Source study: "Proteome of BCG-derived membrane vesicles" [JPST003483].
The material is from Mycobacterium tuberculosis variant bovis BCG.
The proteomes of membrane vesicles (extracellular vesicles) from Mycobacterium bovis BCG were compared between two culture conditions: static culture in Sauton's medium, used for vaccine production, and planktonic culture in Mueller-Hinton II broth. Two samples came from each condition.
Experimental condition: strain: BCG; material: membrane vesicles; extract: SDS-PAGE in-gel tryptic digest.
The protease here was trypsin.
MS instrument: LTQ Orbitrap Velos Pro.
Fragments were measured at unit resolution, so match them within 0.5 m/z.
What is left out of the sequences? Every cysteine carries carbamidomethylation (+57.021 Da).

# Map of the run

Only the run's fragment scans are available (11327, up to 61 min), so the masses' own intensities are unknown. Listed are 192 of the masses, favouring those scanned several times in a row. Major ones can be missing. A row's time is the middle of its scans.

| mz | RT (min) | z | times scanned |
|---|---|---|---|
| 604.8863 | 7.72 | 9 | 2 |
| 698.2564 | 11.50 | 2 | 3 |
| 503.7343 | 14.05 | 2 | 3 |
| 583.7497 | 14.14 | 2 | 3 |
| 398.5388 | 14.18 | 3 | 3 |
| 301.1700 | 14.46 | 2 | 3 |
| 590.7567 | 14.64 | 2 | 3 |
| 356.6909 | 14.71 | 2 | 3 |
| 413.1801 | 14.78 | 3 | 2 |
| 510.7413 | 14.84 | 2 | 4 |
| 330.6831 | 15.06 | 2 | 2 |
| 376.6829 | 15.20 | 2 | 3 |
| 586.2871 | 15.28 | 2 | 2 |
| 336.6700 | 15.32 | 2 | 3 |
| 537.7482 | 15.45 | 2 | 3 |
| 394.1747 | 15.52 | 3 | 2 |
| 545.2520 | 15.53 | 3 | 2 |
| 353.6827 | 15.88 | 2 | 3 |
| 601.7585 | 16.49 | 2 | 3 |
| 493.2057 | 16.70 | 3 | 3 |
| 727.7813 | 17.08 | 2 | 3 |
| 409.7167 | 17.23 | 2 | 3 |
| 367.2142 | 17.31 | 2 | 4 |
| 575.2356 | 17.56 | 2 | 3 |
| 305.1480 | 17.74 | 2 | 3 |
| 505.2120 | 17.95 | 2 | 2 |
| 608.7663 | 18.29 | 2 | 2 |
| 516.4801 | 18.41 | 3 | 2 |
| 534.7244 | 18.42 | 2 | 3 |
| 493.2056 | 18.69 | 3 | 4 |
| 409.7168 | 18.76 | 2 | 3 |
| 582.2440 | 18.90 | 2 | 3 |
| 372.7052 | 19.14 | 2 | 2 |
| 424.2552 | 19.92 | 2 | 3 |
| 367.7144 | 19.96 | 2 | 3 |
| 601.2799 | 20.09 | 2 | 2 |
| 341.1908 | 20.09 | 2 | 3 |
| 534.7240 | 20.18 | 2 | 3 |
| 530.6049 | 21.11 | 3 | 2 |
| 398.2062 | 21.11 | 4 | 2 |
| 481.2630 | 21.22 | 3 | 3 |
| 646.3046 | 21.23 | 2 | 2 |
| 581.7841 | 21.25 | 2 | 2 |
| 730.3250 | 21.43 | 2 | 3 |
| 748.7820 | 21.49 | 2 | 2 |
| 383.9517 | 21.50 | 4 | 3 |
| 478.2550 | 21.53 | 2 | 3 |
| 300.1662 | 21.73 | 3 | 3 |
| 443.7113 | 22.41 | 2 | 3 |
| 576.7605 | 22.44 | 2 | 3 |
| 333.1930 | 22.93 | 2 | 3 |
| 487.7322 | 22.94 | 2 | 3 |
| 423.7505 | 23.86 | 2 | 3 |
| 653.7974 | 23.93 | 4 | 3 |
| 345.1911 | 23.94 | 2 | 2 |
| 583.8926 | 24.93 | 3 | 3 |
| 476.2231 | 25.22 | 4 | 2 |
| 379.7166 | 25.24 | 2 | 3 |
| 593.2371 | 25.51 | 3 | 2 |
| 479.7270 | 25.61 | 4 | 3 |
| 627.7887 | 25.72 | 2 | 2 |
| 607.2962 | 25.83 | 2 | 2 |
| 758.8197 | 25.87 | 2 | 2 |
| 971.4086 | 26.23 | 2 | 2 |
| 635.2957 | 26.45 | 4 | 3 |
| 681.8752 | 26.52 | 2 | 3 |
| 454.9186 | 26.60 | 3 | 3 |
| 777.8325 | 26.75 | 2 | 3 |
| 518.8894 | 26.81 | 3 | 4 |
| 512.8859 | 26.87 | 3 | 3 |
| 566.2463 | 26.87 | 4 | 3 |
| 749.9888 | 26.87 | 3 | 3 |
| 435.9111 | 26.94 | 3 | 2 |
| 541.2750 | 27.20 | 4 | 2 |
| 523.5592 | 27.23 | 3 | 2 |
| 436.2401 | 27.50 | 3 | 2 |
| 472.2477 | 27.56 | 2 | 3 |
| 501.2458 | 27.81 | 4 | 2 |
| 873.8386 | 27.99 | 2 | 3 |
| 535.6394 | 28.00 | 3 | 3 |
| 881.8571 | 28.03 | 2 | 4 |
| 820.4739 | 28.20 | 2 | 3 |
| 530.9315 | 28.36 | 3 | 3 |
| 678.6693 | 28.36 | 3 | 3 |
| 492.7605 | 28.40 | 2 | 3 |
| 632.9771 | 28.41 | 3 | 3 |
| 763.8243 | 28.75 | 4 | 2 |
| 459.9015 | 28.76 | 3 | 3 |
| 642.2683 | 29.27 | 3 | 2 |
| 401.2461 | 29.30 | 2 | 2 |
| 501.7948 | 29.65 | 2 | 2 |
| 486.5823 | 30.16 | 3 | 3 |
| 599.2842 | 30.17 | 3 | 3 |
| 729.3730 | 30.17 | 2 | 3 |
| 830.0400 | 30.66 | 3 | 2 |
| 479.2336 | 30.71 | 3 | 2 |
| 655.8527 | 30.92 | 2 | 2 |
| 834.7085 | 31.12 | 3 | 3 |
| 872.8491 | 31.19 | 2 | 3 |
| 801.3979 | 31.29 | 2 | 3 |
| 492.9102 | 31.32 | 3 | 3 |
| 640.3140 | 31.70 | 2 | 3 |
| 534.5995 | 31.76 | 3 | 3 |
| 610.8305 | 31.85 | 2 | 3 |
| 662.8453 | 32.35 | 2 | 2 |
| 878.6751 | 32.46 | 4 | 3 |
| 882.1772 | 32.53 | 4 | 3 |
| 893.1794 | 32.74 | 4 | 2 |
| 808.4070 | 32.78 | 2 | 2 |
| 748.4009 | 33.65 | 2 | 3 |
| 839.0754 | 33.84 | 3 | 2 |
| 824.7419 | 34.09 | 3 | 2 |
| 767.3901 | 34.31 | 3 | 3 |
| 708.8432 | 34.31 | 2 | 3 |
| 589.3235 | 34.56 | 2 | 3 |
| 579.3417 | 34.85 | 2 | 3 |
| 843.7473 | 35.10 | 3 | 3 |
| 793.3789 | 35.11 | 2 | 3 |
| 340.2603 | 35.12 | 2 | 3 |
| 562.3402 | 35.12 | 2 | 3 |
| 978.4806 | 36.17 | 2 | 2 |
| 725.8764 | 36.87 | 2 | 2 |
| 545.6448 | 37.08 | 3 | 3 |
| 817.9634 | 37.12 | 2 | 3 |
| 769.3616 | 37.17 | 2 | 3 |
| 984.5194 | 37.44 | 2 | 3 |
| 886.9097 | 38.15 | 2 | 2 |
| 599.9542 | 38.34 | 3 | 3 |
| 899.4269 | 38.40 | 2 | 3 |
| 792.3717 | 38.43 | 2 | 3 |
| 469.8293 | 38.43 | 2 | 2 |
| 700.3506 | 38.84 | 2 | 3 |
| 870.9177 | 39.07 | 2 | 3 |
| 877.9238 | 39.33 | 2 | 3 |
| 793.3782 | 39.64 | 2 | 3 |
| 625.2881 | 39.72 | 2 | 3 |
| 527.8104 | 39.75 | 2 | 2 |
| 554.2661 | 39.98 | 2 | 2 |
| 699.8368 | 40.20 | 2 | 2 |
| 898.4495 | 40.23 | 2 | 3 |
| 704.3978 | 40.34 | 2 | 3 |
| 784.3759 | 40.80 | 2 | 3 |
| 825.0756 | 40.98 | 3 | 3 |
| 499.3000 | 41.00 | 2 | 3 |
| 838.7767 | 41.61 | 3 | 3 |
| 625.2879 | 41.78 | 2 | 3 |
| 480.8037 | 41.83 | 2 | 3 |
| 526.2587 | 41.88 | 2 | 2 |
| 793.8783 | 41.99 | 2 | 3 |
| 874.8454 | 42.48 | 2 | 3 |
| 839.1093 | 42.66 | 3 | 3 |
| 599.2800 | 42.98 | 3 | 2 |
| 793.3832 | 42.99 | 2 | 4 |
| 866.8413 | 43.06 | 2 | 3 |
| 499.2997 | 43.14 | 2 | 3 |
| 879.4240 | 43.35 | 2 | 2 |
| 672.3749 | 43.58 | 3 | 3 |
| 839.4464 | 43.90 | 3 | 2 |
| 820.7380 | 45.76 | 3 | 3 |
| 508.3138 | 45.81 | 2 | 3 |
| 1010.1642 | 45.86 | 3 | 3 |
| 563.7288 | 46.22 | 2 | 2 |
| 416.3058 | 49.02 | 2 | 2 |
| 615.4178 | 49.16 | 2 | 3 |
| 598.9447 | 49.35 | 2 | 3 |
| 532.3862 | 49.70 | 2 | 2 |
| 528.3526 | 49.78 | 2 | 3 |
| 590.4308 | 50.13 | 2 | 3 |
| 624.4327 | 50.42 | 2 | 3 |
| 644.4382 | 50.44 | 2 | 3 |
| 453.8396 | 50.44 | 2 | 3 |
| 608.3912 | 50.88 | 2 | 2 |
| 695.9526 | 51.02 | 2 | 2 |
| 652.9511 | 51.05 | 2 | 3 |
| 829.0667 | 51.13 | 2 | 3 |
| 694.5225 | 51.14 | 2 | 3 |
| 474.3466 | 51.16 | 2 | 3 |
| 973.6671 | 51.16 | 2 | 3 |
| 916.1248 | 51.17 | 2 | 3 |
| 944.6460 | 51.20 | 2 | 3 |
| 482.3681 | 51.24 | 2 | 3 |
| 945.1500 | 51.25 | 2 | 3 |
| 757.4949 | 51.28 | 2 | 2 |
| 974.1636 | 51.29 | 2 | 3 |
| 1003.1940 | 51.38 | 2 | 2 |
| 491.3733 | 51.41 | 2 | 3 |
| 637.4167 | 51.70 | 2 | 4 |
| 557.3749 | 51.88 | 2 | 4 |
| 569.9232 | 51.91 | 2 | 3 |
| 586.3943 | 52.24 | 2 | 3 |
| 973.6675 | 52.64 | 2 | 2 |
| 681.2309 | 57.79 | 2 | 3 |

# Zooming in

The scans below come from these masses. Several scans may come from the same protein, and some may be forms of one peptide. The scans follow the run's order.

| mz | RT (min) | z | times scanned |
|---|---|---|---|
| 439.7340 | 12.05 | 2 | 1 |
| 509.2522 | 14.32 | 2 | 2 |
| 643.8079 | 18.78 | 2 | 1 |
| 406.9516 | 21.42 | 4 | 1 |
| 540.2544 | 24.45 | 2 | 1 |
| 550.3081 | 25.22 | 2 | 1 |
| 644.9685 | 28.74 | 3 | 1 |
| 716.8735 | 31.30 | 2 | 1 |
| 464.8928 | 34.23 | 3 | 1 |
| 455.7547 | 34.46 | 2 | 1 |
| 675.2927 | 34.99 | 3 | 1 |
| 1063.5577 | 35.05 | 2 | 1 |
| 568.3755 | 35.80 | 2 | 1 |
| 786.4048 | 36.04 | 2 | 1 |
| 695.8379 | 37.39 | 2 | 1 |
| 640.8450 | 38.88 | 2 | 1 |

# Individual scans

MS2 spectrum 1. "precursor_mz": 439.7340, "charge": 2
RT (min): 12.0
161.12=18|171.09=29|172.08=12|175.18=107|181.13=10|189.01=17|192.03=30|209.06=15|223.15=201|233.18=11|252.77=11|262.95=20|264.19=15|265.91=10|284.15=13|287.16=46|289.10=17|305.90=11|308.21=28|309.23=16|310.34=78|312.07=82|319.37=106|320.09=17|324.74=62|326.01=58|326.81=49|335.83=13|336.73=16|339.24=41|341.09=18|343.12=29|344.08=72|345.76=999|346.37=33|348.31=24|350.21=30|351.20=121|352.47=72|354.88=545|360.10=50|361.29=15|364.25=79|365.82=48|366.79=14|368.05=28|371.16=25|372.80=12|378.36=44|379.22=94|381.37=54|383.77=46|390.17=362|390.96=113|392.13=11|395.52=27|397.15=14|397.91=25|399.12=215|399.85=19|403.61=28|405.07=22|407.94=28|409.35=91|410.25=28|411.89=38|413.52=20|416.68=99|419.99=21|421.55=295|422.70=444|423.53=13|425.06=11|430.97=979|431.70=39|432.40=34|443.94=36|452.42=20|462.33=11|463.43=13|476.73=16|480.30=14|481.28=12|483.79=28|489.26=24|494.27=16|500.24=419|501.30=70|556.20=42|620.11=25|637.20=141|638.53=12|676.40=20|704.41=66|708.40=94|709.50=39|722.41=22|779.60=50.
Top candidate: VAAHTSHR
P(correct): 0.95
Peak assignments: 345.76 is y6-H2O++; 430.97 is precursor-H2O++; 354.88 is y6++; 500.24 is y4+; 390.17 is y7++; 399.12 is y3+; 637.20 is y5+; 351.20 is a4+; 175.18 is y1+; 319.37 is y5++; 708.40 is y6+; 379.22 is b4+; 312.07 is y2+; 501.30 is y4+ isotope; 704.41 is b7+; 709.50 is y6+ isotope; 171.09 is b2+

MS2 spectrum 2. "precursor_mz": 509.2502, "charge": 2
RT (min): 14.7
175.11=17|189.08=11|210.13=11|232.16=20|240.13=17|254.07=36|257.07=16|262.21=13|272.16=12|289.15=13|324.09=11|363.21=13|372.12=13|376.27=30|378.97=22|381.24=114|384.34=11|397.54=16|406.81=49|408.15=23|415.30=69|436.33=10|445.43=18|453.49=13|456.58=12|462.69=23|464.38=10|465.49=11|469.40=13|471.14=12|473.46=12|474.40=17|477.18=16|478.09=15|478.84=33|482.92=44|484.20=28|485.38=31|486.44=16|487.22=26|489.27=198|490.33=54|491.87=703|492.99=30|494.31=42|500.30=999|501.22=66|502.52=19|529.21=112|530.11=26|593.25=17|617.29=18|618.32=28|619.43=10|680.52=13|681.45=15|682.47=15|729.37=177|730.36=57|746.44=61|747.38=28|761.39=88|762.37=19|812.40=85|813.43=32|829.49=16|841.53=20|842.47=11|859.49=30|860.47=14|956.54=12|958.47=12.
Top candidate: QQPATETSR
P(correct): 0.75
Peak assignments: 500.30 is precursor-H2O++; 491.87 is y4+; 381.24 is y7++; 761.39 is y7+; 492.99 is y4+ isotope; 408.15 is b4-NH3+; 762.37 is y7+ isotope

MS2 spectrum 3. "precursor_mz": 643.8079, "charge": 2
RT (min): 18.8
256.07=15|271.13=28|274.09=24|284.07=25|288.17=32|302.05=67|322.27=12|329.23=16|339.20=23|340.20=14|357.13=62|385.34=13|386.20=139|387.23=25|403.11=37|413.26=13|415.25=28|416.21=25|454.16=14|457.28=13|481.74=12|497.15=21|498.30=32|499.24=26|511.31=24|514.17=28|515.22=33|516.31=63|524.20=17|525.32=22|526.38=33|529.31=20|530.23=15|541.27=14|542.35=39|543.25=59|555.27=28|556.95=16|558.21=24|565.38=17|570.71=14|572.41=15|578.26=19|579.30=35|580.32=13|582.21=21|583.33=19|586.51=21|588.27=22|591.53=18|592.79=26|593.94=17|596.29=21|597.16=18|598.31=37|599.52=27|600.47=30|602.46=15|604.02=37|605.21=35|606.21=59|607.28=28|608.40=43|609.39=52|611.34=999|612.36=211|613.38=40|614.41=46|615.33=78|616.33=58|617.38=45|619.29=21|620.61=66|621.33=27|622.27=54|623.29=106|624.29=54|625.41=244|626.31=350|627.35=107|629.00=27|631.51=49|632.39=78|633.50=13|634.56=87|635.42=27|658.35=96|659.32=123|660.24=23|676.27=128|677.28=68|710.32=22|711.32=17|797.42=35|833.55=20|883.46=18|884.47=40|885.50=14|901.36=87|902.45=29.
Top candidate: SSSNNSVPGAPNR
P(correct): 0.99
Peak assignments: 611.34 is y6+; 612.36 is y6+ isotope; 386.20 is y3+; 676.27 is b7+; 659.32 is b7-NH3+; 658.35 is b7-H2O+; 634.56 is precursor-H2O++; 901.36 is b10+; 677.28 is b7+ isotope; 797.42 is y8+; 902.45 is b10+ isotope; 514.17 is y5+; 387.23 is y3+ isotope; 660.24 is b7-NH3+ isotope; 710.32 is y7+

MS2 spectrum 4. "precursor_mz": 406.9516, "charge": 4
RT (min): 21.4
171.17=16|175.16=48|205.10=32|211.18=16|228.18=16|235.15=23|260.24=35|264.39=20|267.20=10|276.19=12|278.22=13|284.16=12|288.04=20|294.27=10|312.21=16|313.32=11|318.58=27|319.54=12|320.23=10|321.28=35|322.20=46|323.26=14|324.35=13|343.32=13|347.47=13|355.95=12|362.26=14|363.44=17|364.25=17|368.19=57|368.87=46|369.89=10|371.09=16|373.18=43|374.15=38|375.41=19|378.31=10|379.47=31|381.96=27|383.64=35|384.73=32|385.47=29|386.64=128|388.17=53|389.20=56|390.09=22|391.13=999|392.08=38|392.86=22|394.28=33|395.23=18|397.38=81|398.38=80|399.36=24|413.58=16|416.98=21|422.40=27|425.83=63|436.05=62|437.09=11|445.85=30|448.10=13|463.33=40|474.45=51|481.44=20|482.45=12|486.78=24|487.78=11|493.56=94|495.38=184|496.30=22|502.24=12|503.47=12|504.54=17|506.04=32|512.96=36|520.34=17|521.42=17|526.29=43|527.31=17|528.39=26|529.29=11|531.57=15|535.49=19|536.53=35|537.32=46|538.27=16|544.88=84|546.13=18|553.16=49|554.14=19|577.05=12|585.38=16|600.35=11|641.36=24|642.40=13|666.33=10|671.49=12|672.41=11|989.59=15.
Top candidate: M(ox)GDGERIDVVQPHR
P(correct): 0.99
Peak assignments: 391.13 is y3-H2O+; 495.38 is b9++; 493.56 is y13+++; 544.88 is b10++; 425.83 is y7++; 388.17 is b7++; 175.16 is y1+; 537.32 is y4+; 392.08 is y3-H2O+ isotope; 506.04 is b5+; 205.10 is b2+; 445.85 is b8++; 538.27 is y4+ isotope

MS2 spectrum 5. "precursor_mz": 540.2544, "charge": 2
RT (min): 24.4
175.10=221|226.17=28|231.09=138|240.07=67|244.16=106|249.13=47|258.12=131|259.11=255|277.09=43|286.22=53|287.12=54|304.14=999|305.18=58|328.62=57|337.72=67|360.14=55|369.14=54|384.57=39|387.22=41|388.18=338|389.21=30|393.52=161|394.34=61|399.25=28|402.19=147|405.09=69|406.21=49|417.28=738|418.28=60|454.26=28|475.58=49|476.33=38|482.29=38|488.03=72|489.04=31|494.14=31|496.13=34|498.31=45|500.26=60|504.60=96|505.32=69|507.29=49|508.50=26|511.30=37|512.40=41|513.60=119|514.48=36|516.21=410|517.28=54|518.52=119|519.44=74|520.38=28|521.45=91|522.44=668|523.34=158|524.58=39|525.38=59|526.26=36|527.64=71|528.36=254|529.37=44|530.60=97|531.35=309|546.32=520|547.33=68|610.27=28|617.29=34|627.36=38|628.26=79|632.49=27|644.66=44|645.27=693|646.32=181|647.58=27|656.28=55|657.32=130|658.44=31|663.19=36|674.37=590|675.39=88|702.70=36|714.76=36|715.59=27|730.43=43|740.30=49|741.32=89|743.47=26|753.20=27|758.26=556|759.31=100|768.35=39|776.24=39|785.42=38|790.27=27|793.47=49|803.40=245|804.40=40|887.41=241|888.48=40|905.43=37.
Top candidate: SSDPEFIER
P(correct): 0.99
Peak assignments: 304.14 is y2+; 417.28 is y3+; 645.27 is b6-H2O+; 758.26 is b7-H2O+; 516.21 is b5+; 531.35 is precursor-H2O++; 887.41 is b8-H2O+ or y7-H2O+; 175.10 is b2+ or y1+; 646.32 is b6-H2O+ isotope; 759.31 is b7-H2O+ isotope; 418.28 is y3+ isotope; 517.28 is b5+ isotope; 287.12 is y2-NH3+; 369.14 is b4-H2O+; 387.22 is b4+; 663.19 is b6+; 399.25 is y3-H2O+

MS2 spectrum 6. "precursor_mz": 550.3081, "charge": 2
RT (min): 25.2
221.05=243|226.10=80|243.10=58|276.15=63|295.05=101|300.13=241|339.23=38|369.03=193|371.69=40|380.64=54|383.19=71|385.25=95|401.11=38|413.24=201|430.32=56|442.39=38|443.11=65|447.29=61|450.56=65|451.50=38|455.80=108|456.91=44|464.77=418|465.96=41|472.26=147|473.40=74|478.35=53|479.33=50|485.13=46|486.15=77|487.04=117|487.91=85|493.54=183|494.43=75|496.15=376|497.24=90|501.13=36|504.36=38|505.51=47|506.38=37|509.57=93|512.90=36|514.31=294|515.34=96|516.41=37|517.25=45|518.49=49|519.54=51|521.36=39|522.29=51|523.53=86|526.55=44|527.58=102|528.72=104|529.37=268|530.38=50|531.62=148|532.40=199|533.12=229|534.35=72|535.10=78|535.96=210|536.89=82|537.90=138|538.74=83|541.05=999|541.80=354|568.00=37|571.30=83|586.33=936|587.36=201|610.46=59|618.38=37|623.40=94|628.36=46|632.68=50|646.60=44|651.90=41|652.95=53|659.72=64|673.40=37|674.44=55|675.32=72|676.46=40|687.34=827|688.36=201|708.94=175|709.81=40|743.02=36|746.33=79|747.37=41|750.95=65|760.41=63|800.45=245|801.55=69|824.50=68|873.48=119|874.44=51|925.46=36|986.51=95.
Top candidate: IGELTGGPVTR
P(correct): 0.99
Peak assignments: 541.05 is precursor-H2O++; 586.33 is y6+; 687.34 is y7+; 514.31 is b5+; 529.37 is y5+; 800.45 is y8+; 300.13 is b3+; 587.36 is y6+ isotope; 413.24 is b4+; 688.36 is y7+ isotope; 472.26 is y4+; 515.34 is b5+ isotope; 385.25 is a4+; 986.51 is y10+; 571.30 is b6+; 801.55 is y8+ isotope; 824.50 is b9+; 276.15 is y2+; 530.38 is y5+ isotope; 628.36 is b7+; 925.46 is b10+

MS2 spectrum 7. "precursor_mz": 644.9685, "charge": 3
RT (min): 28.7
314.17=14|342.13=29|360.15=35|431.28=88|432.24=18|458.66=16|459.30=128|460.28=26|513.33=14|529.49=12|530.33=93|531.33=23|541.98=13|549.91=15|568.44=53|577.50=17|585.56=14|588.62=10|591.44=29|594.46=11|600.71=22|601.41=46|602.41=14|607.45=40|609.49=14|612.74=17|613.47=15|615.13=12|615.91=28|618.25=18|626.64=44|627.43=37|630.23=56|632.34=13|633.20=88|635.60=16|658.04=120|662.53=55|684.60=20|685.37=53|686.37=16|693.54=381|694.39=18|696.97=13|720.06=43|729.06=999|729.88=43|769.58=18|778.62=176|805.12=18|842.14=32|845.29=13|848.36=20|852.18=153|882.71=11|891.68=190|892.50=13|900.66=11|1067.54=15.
Top candidate: ETFVAATDHIYPHM(ox)AVD
P(correct): 0.99
Peak assignments: 729.06 is y13++; 693.54 is y12++; 891.68 is b16-H2O++; 778.62 is y14++; 852.18 is y15++; 459.30 is b4-H2O+; 658.04 is y11++; 530.33 is b5-H2O+; 568.44 is y15+++; 685.37 is y6+; 601.41 is b6-H2O+; 607.45 is y10++; 360.15 is b3-H2O+; 615.91 is b11-H2O++; 460.28 is b4-H2O+ isotope; 531.33 is b5-H2O+ isotope; 848.36 is y7+; 686.37 is y6+ isotope; 602.41 is b6-H2O+ isotope

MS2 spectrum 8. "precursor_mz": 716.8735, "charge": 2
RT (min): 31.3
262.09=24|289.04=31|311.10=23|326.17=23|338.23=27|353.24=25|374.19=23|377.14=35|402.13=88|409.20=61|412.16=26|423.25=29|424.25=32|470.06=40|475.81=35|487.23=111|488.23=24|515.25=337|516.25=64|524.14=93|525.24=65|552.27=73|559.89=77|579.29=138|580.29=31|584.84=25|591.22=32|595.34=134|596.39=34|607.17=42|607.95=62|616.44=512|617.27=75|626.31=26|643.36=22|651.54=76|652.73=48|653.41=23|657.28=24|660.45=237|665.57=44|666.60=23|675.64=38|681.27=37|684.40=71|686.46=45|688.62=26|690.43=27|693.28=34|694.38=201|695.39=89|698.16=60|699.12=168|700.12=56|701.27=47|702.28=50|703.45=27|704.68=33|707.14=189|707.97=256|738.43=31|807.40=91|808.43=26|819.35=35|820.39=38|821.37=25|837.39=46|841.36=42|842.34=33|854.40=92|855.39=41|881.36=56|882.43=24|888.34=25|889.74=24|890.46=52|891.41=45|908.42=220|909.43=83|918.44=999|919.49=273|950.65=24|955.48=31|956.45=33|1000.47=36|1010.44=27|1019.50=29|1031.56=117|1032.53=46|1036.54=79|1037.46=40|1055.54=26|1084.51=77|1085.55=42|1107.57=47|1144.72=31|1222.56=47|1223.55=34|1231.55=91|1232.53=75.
Top candidate: LPDAQTLDGIAYR
P(correct): 0.99
Peak assignments: 707.97 is precursor-H2O++; 660.45 is y12++; 908.42 is y8+; 694.38 is y6+; 579.29 is y5+; 854.40 is b8+; 807.40 is y7+; 695.39 is y6+ isotope; 909.43 is y8+ isotope; 1036.54 is y9+; 525.24 is b5+; 409.20 is y3+; 890.46 is y8-H2O+; 1222.56 is y11+; 1107.57 is y10+; 837.39 is b8-NH3+; 855.39 is b8+ isotope; 1037.46 is y9+ isotope; 1223.55 is y11+ isotope; 580.29 is y5+ isotope; 1019.50 is y9-NH3+; 338.23 is y2+; 808.43 is y7+ isotope; 626.31 is b6+; 326.17 is b3+

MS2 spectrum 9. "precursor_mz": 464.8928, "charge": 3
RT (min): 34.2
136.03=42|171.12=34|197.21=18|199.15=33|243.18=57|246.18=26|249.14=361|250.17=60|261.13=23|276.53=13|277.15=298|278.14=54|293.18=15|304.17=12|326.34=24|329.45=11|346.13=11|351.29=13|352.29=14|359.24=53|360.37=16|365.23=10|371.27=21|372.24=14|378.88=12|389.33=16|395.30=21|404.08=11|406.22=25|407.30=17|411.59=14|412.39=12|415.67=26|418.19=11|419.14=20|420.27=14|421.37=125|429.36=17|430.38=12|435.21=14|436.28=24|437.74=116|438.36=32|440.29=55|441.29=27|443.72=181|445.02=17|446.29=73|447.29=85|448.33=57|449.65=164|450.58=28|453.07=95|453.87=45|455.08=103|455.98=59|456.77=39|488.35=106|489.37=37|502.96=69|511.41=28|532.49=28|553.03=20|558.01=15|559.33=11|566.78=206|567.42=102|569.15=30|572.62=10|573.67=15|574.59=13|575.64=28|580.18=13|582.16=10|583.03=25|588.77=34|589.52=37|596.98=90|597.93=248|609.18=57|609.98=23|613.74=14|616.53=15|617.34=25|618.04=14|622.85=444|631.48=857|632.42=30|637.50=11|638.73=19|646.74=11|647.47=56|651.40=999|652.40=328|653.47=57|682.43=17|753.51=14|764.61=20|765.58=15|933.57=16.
Top candidate: not identified

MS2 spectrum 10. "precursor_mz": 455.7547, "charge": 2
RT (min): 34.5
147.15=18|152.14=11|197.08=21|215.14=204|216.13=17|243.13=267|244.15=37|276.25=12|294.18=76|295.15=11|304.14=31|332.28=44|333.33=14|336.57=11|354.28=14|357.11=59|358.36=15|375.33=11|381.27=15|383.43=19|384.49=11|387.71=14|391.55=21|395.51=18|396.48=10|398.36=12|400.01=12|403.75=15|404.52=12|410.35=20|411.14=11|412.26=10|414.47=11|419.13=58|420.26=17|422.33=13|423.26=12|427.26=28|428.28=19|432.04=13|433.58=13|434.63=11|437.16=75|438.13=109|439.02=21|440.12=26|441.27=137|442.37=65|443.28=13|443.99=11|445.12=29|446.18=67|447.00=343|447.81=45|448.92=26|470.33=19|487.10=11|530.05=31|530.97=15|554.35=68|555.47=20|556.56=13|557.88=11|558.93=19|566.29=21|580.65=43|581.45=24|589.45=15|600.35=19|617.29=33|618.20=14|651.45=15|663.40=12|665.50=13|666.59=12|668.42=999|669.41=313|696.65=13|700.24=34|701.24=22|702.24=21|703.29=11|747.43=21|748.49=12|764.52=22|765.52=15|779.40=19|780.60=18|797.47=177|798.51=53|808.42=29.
Top candidate: LENLFFK
P(correct): 0.99
Peak assignments: 668.42 is y5+; 447.00 is precursor-H2O++; 669.41 is y5+ isotope; 243.13 is b2+; 215.14 is a2+; 797.47 is y6+; 441.27 is y3+; 294.18 is y2+; 554.35 is y4+; 357.11 is b3+; 798.51 is y6+ isotope; 617.29 is b5+; 764.52 is b6+; 747.43 is b6-NH3+; 555.47 is y4+ isotope; 618.20 is b5+ isotope; 748.49 is b6-NH3+ isotope

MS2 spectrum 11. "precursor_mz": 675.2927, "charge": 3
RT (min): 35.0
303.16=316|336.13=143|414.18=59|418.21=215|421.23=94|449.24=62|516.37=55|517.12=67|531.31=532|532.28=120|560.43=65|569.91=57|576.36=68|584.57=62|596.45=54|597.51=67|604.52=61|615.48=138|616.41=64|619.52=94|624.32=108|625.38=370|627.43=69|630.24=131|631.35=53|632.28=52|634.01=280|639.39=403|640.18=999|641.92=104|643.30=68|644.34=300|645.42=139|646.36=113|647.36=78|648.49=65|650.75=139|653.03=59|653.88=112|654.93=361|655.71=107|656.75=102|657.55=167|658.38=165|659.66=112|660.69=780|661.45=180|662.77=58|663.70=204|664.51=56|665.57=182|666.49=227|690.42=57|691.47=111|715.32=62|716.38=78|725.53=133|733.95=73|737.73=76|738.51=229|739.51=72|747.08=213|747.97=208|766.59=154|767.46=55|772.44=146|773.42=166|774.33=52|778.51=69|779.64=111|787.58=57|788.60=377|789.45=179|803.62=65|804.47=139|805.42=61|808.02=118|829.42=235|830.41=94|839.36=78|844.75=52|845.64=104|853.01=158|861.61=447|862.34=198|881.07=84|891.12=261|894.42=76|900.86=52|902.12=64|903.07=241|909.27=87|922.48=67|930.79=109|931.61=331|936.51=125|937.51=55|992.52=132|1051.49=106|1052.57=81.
Top candidate: YGDITDLSNYGGALIDQR plus an iron(III) ion in place of three protons (+52.911 Da), site not determined
P(correct): 0.90
Peak assignments: 531.31 is y4+; 861.61 is b16++; 788.60 is y14++; 654.93 is b12++; 303.16 is y2+; 644.34 is y5+; 829.42 is y8+; 418.21 is y3+; 772.44 is y7+; 336.13 is b3+; 645.42 is y5+ isotope; 992.52 is y9+; 532.28 is y4+ isotope; 653.88 is y12++; 930.79 is y17++; 421.23 is a4+; 830.41 is y8+ isotope; 449.24 is b4+; 715.32 is y6+

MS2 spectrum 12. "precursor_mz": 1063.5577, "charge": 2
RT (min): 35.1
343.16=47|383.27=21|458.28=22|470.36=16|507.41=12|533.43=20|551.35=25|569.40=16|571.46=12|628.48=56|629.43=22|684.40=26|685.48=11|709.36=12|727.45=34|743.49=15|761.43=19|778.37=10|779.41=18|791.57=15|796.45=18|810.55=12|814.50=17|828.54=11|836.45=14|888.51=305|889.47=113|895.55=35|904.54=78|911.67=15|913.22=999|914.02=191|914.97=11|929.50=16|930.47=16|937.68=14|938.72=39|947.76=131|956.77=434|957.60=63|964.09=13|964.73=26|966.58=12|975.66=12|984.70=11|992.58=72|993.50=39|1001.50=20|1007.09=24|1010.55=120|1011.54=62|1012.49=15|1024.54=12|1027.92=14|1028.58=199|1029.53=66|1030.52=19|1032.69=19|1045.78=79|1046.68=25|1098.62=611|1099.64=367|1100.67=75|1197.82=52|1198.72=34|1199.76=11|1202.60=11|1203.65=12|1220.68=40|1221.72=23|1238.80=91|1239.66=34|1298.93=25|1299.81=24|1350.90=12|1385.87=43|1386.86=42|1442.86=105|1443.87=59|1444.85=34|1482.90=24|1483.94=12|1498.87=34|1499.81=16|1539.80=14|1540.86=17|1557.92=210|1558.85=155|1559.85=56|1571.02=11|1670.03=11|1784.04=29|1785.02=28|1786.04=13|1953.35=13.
Top candidate: LTSPGIN(deam)GSTVPLPYGLDPAR
P(correct): 0.99
Peak assignments: 913.22 is y18++; 1098.62 is y10+; 956.77 is y19++; 1099.64 is y10+ isotope; 888.51 is y8+; 1557.92 is y15+; 1028.58 is b11+; 1558.85 is y15+ isotope; 947.76 is y19-H2O++; 1010.55 is b11-H2O+; 889.47 is y8+ isotope; 1442.86 is y14+; 1238.80 is b13+; 1029.53 is b11+ isotope; 1443.87 is y14+ isotope; 628.48 is y6+; 1197.82 is y11+; 343.16 is y3+; 1385.87 is y13+; 1386.86 is y13+ isotope; 1220.68 is b13-H2O+; 1198.72 is y11+ isotope; 1498.87 is b15+; 1239.66 is b13+ isotope; 1784.04 is b18+; 1785.02 is b18+ isotope; 684.40 is b7+; 551.35 is b6-H2O+; 1298.93 is y12+; 1299.81 is y12+ isotope; 1007.09 is y20++; 629.43 is y6+ isotope; 458.28 is y4+; 1001.50 is y9+; 1499.81 is b15+ isotope; 571.46 is y5+; 685.48 is b7+ isotope

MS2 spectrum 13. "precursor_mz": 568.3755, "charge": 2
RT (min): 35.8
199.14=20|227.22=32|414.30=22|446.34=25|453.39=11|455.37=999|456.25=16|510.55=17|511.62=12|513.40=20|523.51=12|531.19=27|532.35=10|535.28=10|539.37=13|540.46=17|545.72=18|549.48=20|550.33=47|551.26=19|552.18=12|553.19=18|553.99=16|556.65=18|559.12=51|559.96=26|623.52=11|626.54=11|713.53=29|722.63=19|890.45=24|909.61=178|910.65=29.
Top candidate: LIPVSLVPLGK
P(correct): 0.99
Peak assignments: 455.37 is y9++; 909.61 is y9+; 227.22 is b2+; 910.65 is y9+ isotope; 713.53 is y7+; 446.34 is y9-H2O++; 414.30 is y4+; 199.14 is a2+

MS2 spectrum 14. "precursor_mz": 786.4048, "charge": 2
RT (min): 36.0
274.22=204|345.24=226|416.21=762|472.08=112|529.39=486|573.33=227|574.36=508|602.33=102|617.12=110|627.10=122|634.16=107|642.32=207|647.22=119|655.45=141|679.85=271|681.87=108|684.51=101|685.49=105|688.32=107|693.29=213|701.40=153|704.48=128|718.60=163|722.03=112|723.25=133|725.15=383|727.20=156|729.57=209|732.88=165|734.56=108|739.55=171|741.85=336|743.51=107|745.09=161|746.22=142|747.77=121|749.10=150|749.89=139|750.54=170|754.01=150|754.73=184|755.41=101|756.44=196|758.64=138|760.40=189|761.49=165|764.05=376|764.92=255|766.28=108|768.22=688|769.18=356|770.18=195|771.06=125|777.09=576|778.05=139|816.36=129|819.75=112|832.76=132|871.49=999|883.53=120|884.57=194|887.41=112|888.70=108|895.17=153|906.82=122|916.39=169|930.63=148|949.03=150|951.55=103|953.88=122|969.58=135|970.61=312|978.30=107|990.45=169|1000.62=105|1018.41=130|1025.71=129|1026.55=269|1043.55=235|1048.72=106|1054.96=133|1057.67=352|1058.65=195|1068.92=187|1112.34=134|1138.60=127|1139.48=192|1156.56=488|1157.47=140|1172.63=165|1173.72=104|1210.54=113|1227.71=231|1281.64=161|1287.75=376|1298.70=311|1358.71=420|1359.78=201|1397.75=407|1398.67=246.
Top candidate: NVADDSVDNLIAAVR
P(correct): 0.99
Peak assignments: 871.49 is y8+; 416.21 is y4+; 777.09 is precursor-H2O++; 1156.56 is b11+; 529.39 is y5+; 1358.71 is y13+; 1397.75 is b14+; 1287.75 is y12+; 1057.67 is y10+; 970.61 is y9+; 1298.70 is b13+; 679.85 is y13++; 1398.67 is b14+ isotope; 1043.55 is b10+; 1227.71 is b12+; 345.24 is y3+; 729.57 is y14++; 642.32 is y6+; 274.22 is y2+; 1359.78 is y13+ isotope; 756.44 is y7+; 1058.65 is y10+ isotope; 1172.63 is y11+; 1281.64 is b13-NH3+; 701.40 is b7+; 1157.47 is b11+ isotope; 816.36 is b8+; 1138.60 is b11-H2O+; 1173.72 is y11+ isotope; 602.33 is b6+

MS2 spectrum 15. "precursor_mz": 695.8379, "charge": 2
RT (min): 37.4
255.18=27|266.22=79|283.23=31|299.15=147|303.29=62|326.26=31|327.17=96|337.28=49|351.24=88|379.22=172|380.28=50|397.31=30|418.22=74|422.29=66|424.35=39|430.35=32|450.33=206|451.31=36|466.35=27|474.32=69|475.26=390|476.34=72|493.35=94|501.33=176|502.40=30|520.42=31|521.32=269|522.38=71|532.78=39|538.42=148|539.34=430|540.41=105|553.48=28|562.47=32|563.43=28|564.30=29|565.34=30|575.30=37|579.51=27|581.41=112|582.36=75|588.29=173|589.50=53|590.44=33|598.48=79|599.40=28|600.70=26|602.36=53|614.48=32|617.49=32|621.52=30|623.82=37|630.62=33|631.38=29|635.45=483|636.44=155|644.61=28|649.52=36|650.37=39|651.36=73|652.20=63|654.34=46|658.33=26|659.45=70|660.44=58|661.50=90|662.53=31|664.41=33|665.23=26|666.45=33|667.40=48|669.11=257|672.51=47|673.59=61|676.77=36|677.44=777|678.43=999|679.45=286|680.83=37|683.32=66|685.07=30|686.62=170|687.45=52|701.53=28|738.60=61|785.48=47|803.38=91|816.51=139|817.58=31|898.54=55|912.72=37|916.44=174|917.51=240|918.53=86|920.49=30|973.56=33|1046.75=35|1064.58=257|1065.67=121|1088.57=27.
Top candidate: YYFTDLLGDAGR
P(correct): 0.99
Peak assignments: 475.26 is y5+; 1064.58 is y10+; 917.51 is y9+; 450.33 is y9-H2O++; 916.44 is b7+; 588.29 is y6+; 299.15 is a2+; 816.51 is y8+; 1065.67 is y10+ isotope; 327.17 is b2+; 803.38 is b6+; 351.24 is y7++; 918.53 is y9+ isotope; 418.22 is y4+; 476.34 is y5+ isotope; 474.32 is b3+; 303.29 is y3+; 898.54 is b7-H2O+; 785.48 is b6-H2O+; 575.30 is b4+; 973.56 is b8+; 817.58 is y8+ isotope; 1088.57 is b9+

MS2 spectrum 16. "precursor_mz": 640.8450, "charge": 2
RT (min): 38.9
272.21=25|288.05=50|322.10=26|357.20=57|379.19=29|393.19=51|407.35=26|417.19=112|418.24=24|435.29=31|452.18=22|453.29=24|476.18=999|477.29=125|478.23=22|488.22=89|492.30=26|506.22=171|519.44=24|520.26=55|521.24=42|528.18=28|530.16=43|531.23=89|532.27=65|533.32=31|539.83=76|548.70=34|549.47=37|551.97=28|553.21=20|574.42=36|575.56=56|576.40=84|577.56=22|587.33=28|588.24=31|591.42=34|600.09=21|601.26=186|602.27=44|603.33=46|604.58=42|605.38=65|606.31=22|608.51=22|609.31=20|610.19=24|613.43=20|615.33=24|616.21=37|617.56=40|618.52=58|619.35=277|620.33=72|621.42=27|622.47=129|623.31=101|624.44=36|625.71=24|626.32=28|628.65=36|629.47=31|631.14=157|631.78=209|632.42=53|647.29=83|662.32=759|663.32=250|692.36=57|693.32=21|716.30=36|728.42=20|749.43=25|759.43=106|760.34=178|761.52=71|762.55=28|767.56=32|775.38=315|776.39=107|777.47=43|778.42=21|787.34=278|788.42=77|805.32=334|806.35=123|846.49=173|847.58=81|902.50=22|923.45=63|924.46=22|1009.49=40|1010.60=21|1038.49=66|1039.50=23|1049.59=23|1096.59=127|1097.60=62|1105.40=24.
Top candidate: IASYALWPFGR
P(correct): 0.99
Peak assignments: 476.18 is y4+; 662.32 is y5+; 805.32 is b7+; 775.38 is y6+; 787.34 is b7-H2O+; 619.35 is b6+; 663.32 is y5+ isotope; 631.78 is precursor-H2O++; 601.26 is b6-H2O+; 846.49 is y7+; 506.22 is b5+; 1096.59 is y9+; 477.29 is y4+ isotope; 806.35 is b7+ isotope; 417.19 is b4-H2O+; 776.39 is y6+ isotope; 488.22 is b5-H2O+; 847.58 is y7+ isotope; 788.42 is b7-H2O+ isotope; 620.33 is b6+ isotope; 1097.60 is y9+ isotope; 602.27 is b6-H2O+ isotope; 1009.49 is y8+; 435.29 is b4+; 379.19 is y3+; 272.21 is b3+; 418.24 is b4-H2O+ isotope; 1049.59 is b9+; 902.50 is b8+; 1010.60 is y8+ isotope

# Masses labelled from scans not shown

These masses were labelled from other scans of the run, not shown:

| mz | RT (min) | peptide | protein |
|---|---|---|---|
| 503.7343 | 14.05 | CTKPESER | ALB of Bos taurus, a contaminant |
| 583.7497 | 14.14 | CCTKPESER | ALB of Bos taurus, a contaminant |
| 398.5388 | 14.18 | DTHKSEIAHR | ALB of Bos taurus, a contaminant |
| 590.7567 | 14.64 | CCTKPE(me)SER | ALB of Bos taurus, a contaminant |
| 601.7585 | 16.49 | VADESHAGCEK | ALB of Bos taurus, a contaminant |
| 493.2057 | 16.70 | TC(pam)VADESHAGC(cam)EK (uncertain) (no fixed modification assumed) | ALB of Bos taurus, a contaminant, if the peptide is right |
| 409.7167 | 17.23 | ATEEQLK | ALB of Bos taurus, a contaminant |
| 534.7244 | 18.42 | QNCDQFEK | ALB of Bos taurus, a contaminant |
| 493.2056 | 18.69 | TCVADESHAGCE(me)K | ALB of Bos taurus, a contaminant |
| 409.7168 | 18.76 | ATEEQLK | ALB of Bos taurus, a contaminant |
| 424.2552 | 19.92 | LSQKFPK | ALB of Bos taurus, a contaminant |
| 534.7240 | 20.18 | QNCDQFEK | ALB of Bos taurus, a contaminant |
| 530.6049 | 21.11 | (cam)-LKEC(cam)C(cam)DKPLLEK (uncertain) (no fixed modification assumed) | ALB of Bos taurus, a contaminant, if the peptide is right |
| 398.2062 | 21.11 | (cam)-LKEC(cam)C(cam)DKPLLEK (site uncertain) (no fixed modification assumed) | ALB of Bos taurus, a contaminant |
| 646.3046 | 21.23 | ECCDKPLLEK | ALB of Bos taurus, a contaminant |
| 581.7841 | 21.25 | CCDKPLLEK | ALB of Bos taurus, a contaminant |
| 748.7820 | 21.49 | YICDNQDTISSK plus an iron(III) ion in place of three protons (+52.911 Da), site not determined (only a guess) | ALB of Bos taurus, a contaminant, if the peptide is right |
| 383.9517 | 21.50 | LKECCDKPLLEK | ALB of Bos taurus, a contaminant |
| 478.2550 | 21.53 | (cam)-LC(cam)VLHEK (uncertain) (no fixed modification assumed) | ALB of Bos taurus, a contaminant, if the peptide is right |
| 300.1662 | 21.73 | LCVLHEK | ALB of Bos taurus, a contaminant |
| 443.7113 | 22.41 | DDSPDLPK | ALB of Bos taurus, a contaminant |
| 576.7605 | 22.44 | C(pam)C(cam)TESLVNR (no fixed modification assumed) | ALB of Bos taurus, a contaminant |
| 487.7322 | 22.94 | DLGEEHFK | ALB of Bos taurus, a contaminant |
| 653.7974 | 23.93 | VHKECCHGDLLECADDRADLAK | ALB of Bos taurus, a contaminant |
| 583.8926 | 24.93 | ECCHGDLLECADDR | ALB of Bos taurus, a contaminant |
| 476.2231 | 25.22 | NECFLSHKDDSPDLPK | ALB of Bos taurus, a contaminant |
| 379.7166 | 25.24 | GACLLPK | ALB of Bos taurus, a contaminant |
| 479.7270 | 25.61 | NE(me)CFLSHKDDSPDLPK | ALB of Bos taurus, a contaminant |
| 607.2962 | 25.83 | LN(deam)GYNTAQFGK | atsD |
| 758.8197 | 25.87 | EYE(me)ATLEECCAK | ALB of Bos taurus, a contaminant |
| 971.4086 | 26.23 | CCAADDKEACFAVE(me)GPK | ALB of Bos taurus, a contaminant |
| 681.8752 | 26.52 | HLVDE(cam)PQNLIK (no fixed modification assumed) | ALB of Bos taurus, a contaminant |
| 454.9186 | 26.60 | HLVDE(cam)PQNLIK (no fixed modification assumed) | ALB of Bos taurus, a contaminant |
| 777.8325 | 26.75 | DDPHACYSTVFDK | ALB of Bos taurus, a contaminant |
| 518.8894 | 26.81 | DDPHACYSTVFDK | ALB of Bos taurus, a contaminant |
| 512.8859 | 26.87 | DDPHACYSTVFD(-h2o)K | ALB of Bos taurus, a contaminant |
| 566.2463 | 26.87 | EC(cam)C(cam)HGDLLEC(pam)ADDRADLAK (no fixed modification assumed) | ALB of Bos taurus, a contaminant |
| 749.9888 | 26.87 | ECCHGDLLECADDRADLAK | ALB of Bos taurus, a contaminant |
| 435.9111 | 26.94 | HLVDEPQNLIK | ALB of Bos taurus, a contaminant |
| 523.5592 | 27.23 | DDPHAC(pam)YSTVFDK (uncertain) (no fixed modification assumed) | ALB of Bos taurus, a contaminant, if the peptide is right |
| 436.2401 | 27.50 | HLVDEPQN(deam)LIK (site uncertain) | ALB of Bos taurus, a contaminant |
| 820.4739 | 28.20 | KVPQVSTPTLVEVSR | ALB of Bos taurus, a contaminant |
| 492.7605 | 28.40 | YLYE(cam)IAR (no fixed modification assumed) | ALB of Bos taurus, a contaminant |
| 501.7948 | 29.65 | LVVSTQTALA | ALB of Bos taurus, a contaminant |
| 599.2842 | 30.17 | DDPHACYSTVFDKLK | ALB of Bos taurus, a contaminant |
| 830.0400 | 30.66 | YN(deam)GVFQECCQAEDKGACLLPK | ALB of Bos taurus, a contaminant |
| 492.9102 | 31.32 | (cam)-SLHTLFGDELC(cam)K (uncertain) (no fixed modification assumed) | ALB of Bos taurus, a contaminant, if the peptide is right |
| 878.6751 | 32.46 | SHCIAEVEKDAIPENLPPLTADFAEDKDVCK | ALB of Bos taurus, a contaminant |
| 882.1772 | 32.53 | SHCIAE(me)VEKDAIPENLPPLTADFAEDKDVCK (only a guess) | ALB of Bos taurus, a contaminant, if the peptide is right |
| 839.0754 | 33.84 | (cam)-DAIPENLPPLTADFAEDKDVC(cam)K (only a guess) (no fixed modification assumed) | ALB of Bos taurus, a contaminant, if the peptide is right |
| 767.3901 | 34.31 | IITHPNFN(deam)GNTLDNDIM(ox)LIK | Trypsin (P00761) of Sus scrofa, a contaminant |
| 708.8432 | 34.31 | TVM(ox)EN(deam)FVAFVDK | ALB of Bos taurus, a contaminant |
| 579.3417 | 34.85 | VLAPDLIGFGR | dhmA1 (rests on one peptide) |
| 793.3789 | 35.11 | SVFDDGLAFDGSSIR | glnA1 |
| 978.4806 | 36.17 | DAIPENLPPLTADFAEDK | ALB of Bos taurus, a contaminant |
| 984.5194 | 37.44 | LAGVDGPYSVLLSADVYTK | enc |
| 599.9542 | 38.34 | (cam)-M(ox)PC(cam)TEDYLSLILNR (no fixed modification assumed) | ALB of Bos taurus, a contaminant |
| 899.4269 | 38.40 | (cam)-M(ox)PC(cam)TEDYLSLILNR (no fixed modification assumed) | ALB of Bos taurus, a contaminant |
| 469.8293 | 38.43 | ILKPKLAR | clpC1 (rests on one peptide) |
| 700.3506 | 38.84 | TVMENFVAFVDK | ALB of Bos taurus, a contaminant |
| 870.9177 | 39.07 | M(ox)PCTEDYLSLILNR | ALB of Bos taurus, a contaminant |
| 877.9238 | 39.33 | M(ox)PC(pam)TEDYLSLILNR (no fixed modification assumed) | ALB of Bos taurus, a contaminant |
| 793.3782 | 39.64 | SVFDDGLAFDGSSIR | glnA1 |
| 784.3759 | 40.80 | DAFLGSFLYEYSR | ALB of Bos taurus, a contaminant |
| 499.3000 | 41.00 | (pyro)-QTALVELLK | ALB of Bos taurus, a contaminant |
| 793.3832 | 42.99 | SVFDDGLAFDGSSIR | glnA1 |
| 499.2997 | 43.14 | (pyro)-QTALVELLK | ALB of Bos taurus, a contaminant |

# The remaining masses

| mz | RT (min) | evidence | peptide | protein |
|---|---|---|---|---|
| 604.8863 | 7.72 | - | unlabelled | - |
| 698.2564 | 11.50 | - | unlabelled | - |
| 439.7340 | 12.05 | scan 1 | VAAHTSHR | Rv2006 |
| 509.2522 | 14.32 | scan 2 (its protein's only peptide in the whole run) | QQPATETSR (uncertain) | cdsA, if the peptide is right (rests on one peptide) |
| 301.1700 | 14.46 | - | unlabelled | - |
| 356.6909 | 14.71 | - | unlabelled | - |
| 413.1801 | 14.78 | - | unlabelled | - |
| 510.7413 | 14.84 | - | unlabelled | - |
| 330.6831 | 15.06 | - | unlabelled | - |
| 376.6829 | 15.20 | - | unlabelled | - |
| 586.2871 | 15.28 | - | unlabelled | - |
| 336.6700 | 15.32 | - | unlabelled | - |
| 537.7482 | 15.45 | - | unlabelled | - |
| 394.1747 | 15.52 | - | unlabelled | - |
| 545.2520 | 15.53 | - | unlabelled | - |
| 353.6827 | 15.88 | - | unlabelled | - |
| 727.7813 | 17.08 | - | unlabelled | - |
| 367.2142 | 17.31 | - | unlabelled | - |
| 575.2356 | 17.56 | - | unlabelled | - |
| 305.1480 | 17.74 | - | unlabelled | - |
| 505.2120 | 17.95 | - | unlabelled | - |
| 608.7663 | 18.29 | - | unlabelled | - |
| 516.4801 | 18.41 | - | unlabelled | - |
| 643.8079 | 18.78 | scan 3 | SSSNNSVPGAPNR | rpoB |
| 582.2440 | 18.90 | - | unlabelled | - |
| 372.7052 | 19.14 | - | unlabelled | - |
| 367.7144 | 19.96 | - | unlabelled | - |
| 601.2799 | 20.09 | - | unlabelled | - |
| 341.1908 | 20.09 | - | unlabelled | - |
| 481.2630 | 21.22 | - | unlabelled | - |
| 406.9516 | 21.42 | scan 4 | M(ox)GDGERIDVVQPHR | rocA |
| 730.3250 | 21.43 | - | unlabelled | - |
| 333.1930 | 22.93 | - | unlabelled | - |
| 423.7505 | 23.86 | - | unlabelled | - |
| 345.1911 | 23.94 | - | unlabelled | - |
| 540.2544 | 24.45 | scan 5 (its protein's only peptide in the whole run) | SSDPEFIER | pknA (rests on one peptide) |
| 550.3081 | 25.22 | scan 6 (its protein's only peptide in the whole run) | IGELTGGPVTR | Acyl-CoA dehydrogenase FadE35 (A0AB33SWB2) (rests on one peptide) |
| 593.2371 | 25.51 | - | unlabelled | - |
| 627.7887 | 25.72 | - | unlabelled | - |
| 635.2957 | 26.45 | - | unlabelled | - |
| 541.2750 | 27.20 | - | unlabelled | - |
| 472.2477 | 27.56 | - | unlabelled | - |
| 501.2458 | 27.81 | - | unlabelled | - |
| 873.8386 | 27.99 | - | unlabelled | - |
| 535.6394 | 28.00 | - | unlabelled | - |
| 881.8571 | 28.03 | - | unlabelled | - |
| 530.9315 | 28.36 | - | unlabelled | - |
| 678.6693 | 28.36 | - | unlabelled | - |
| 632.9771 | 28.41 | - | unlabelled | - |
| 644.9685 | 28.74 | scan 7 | ETFVAATDHIYPHM(ox)AVD | rocA |
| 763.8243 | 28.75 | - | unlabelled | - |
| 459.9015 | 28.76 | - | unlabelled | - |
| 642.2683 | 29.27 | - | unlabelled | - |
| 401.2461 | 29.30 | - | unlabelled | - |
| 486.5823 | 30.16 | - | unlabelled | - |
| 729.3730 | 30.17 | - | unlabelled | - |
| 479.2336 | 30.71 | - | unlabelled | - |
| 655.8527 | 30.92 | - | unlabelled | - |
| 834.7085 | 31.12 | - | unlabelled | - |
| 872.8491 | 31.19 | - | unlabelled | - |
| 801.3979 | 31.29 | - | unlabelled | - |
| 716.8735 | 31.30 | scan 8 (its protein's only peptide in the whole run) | LPDAQTLDGIAYR | ccsA (rests on one peptide) |
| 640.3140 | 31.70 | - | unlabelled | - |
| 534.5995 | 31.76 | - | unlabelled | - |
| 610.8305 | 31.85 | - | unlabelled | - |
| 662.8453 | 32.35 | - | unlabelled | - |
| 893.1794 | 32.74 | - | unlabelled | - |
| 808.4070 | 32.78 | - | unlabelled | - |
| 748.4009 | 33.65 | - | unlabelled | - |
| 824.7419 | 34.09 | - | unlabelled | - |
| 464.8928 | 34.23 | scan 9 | unlabelled | - |
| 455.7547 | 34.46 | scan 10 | LENLFFK | rpoB |
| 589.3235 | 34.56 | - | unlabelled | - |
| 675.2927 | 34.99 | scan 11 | YGDITDLSNYGGALIDQR plus an iron(III) ion in place of three protons (+52.911 Da), site not determined | rocA |
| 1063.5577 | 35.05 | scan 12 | LTSPGIN(deam)GSTVPLPYGLDPAR | embB |
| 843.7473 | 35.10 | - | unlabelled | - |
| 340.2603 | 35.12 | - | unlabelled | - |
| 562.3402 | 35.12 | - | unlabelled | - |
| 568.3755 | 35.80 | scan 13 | LIPVSLVPLGK | yccF |
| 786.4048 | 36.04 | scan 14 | NVADDSVDNLIAAVR | Rv2006 |
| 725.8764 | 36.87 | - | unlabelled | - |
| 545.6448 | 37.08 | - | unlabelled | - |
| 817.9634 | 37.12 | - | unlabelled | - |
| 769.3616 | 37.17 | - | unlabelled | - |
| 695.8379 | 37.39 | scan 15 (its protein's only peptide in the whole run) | YYFTDLLGDAGR | pimE (rests on one peptide) |
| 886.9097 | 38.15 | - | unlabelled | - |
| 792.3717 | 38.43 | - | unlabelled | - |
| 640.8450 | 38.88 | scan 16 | IASYALWPFGR | yccF |
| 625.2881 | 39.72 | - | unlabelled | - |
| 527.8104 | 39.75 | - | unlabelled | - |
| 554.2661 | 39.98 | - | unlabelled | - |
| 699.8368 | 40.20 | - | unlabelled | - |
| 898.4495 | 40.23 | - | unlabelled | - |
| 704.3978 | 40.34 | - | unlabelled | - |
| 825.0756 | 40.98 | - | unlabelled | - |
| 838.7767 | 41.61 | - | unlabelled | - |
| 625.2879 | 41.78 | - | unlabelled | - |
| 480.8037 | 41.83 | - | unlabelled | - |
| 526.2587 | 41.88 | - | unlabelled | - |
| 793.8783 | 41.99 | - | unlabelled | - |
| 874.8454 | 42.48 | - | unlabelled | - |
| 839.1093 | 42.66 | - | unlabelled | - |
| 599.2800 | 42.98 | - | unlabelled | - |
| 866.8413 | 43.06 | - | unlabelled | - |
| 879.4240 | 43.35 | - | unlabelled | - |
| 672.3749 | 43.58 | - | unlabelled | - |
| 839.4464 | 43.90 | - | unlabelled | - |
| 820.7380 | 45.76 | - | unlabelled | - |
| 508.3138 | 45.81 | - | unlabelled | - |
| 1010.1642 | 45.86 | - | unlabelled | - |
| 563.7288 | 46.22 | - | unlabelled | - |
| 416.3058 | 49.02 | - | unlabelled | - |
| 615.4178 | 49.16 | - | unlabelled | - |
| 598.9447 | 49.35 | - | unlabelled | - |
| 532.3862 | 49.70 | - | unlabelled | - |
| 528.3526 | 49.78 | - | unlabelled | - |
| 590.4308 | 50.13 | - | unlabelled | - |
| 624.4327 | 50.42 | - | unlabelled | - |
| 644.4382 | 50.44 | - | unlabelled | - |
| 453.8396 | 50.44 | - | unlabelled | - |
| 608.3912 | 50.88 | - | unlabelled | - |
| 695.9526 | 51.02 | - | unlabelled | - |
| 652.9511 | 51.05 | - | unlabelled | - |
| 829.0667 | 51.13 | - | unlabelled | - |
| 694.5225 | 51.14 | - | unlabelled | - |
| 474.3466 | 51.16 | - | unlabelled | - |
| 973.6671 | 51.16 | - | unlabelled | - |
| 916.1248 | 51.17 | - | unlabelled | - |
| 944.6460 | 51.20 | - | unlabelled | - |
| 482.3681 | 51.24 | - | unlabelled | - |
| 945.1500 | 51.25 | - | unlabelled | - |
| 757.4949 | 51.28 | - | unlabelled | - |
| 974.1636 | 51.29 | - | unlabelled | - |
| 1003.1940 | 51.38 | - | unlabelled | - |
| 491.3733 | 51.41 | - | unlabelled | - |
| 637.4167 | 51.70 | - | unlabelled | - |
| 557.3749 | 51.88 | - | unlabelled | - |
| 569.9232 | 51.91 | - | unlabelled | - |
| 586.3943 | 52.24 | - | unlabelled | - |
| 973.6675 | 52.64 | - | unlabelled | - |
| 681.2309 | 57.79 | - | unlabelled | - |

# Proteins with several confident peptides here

- Scans 1 and 14: 2 peptides of Uncharacterized glycosyl hydrolase Rv2006 (Rv2006, P9WN15). These scans cover residues 144-151 and 403-417 of its 1327 residues.
- Scans 3 and 10: 2 peptides of DNA-directed RNA polymerase subunit beta (rpoB, P9WGY9). These scans cover residues 26-38 and 296-302 of its 1178 residues.
- Scans 4, 7 and 11: 3 peptides of L-glutamate gamma-semialdehyde dehydrogenase (rocA, O50443). These scans cover residues 52-65, 356-373 and 527-543 of its 543 residues.
- Scans 13 and 16: 2 peptides of Inner membrane protein YccF (yccF, A0A045IM75). These scans cover residues 44-54 and 108-118 of its 129 residues.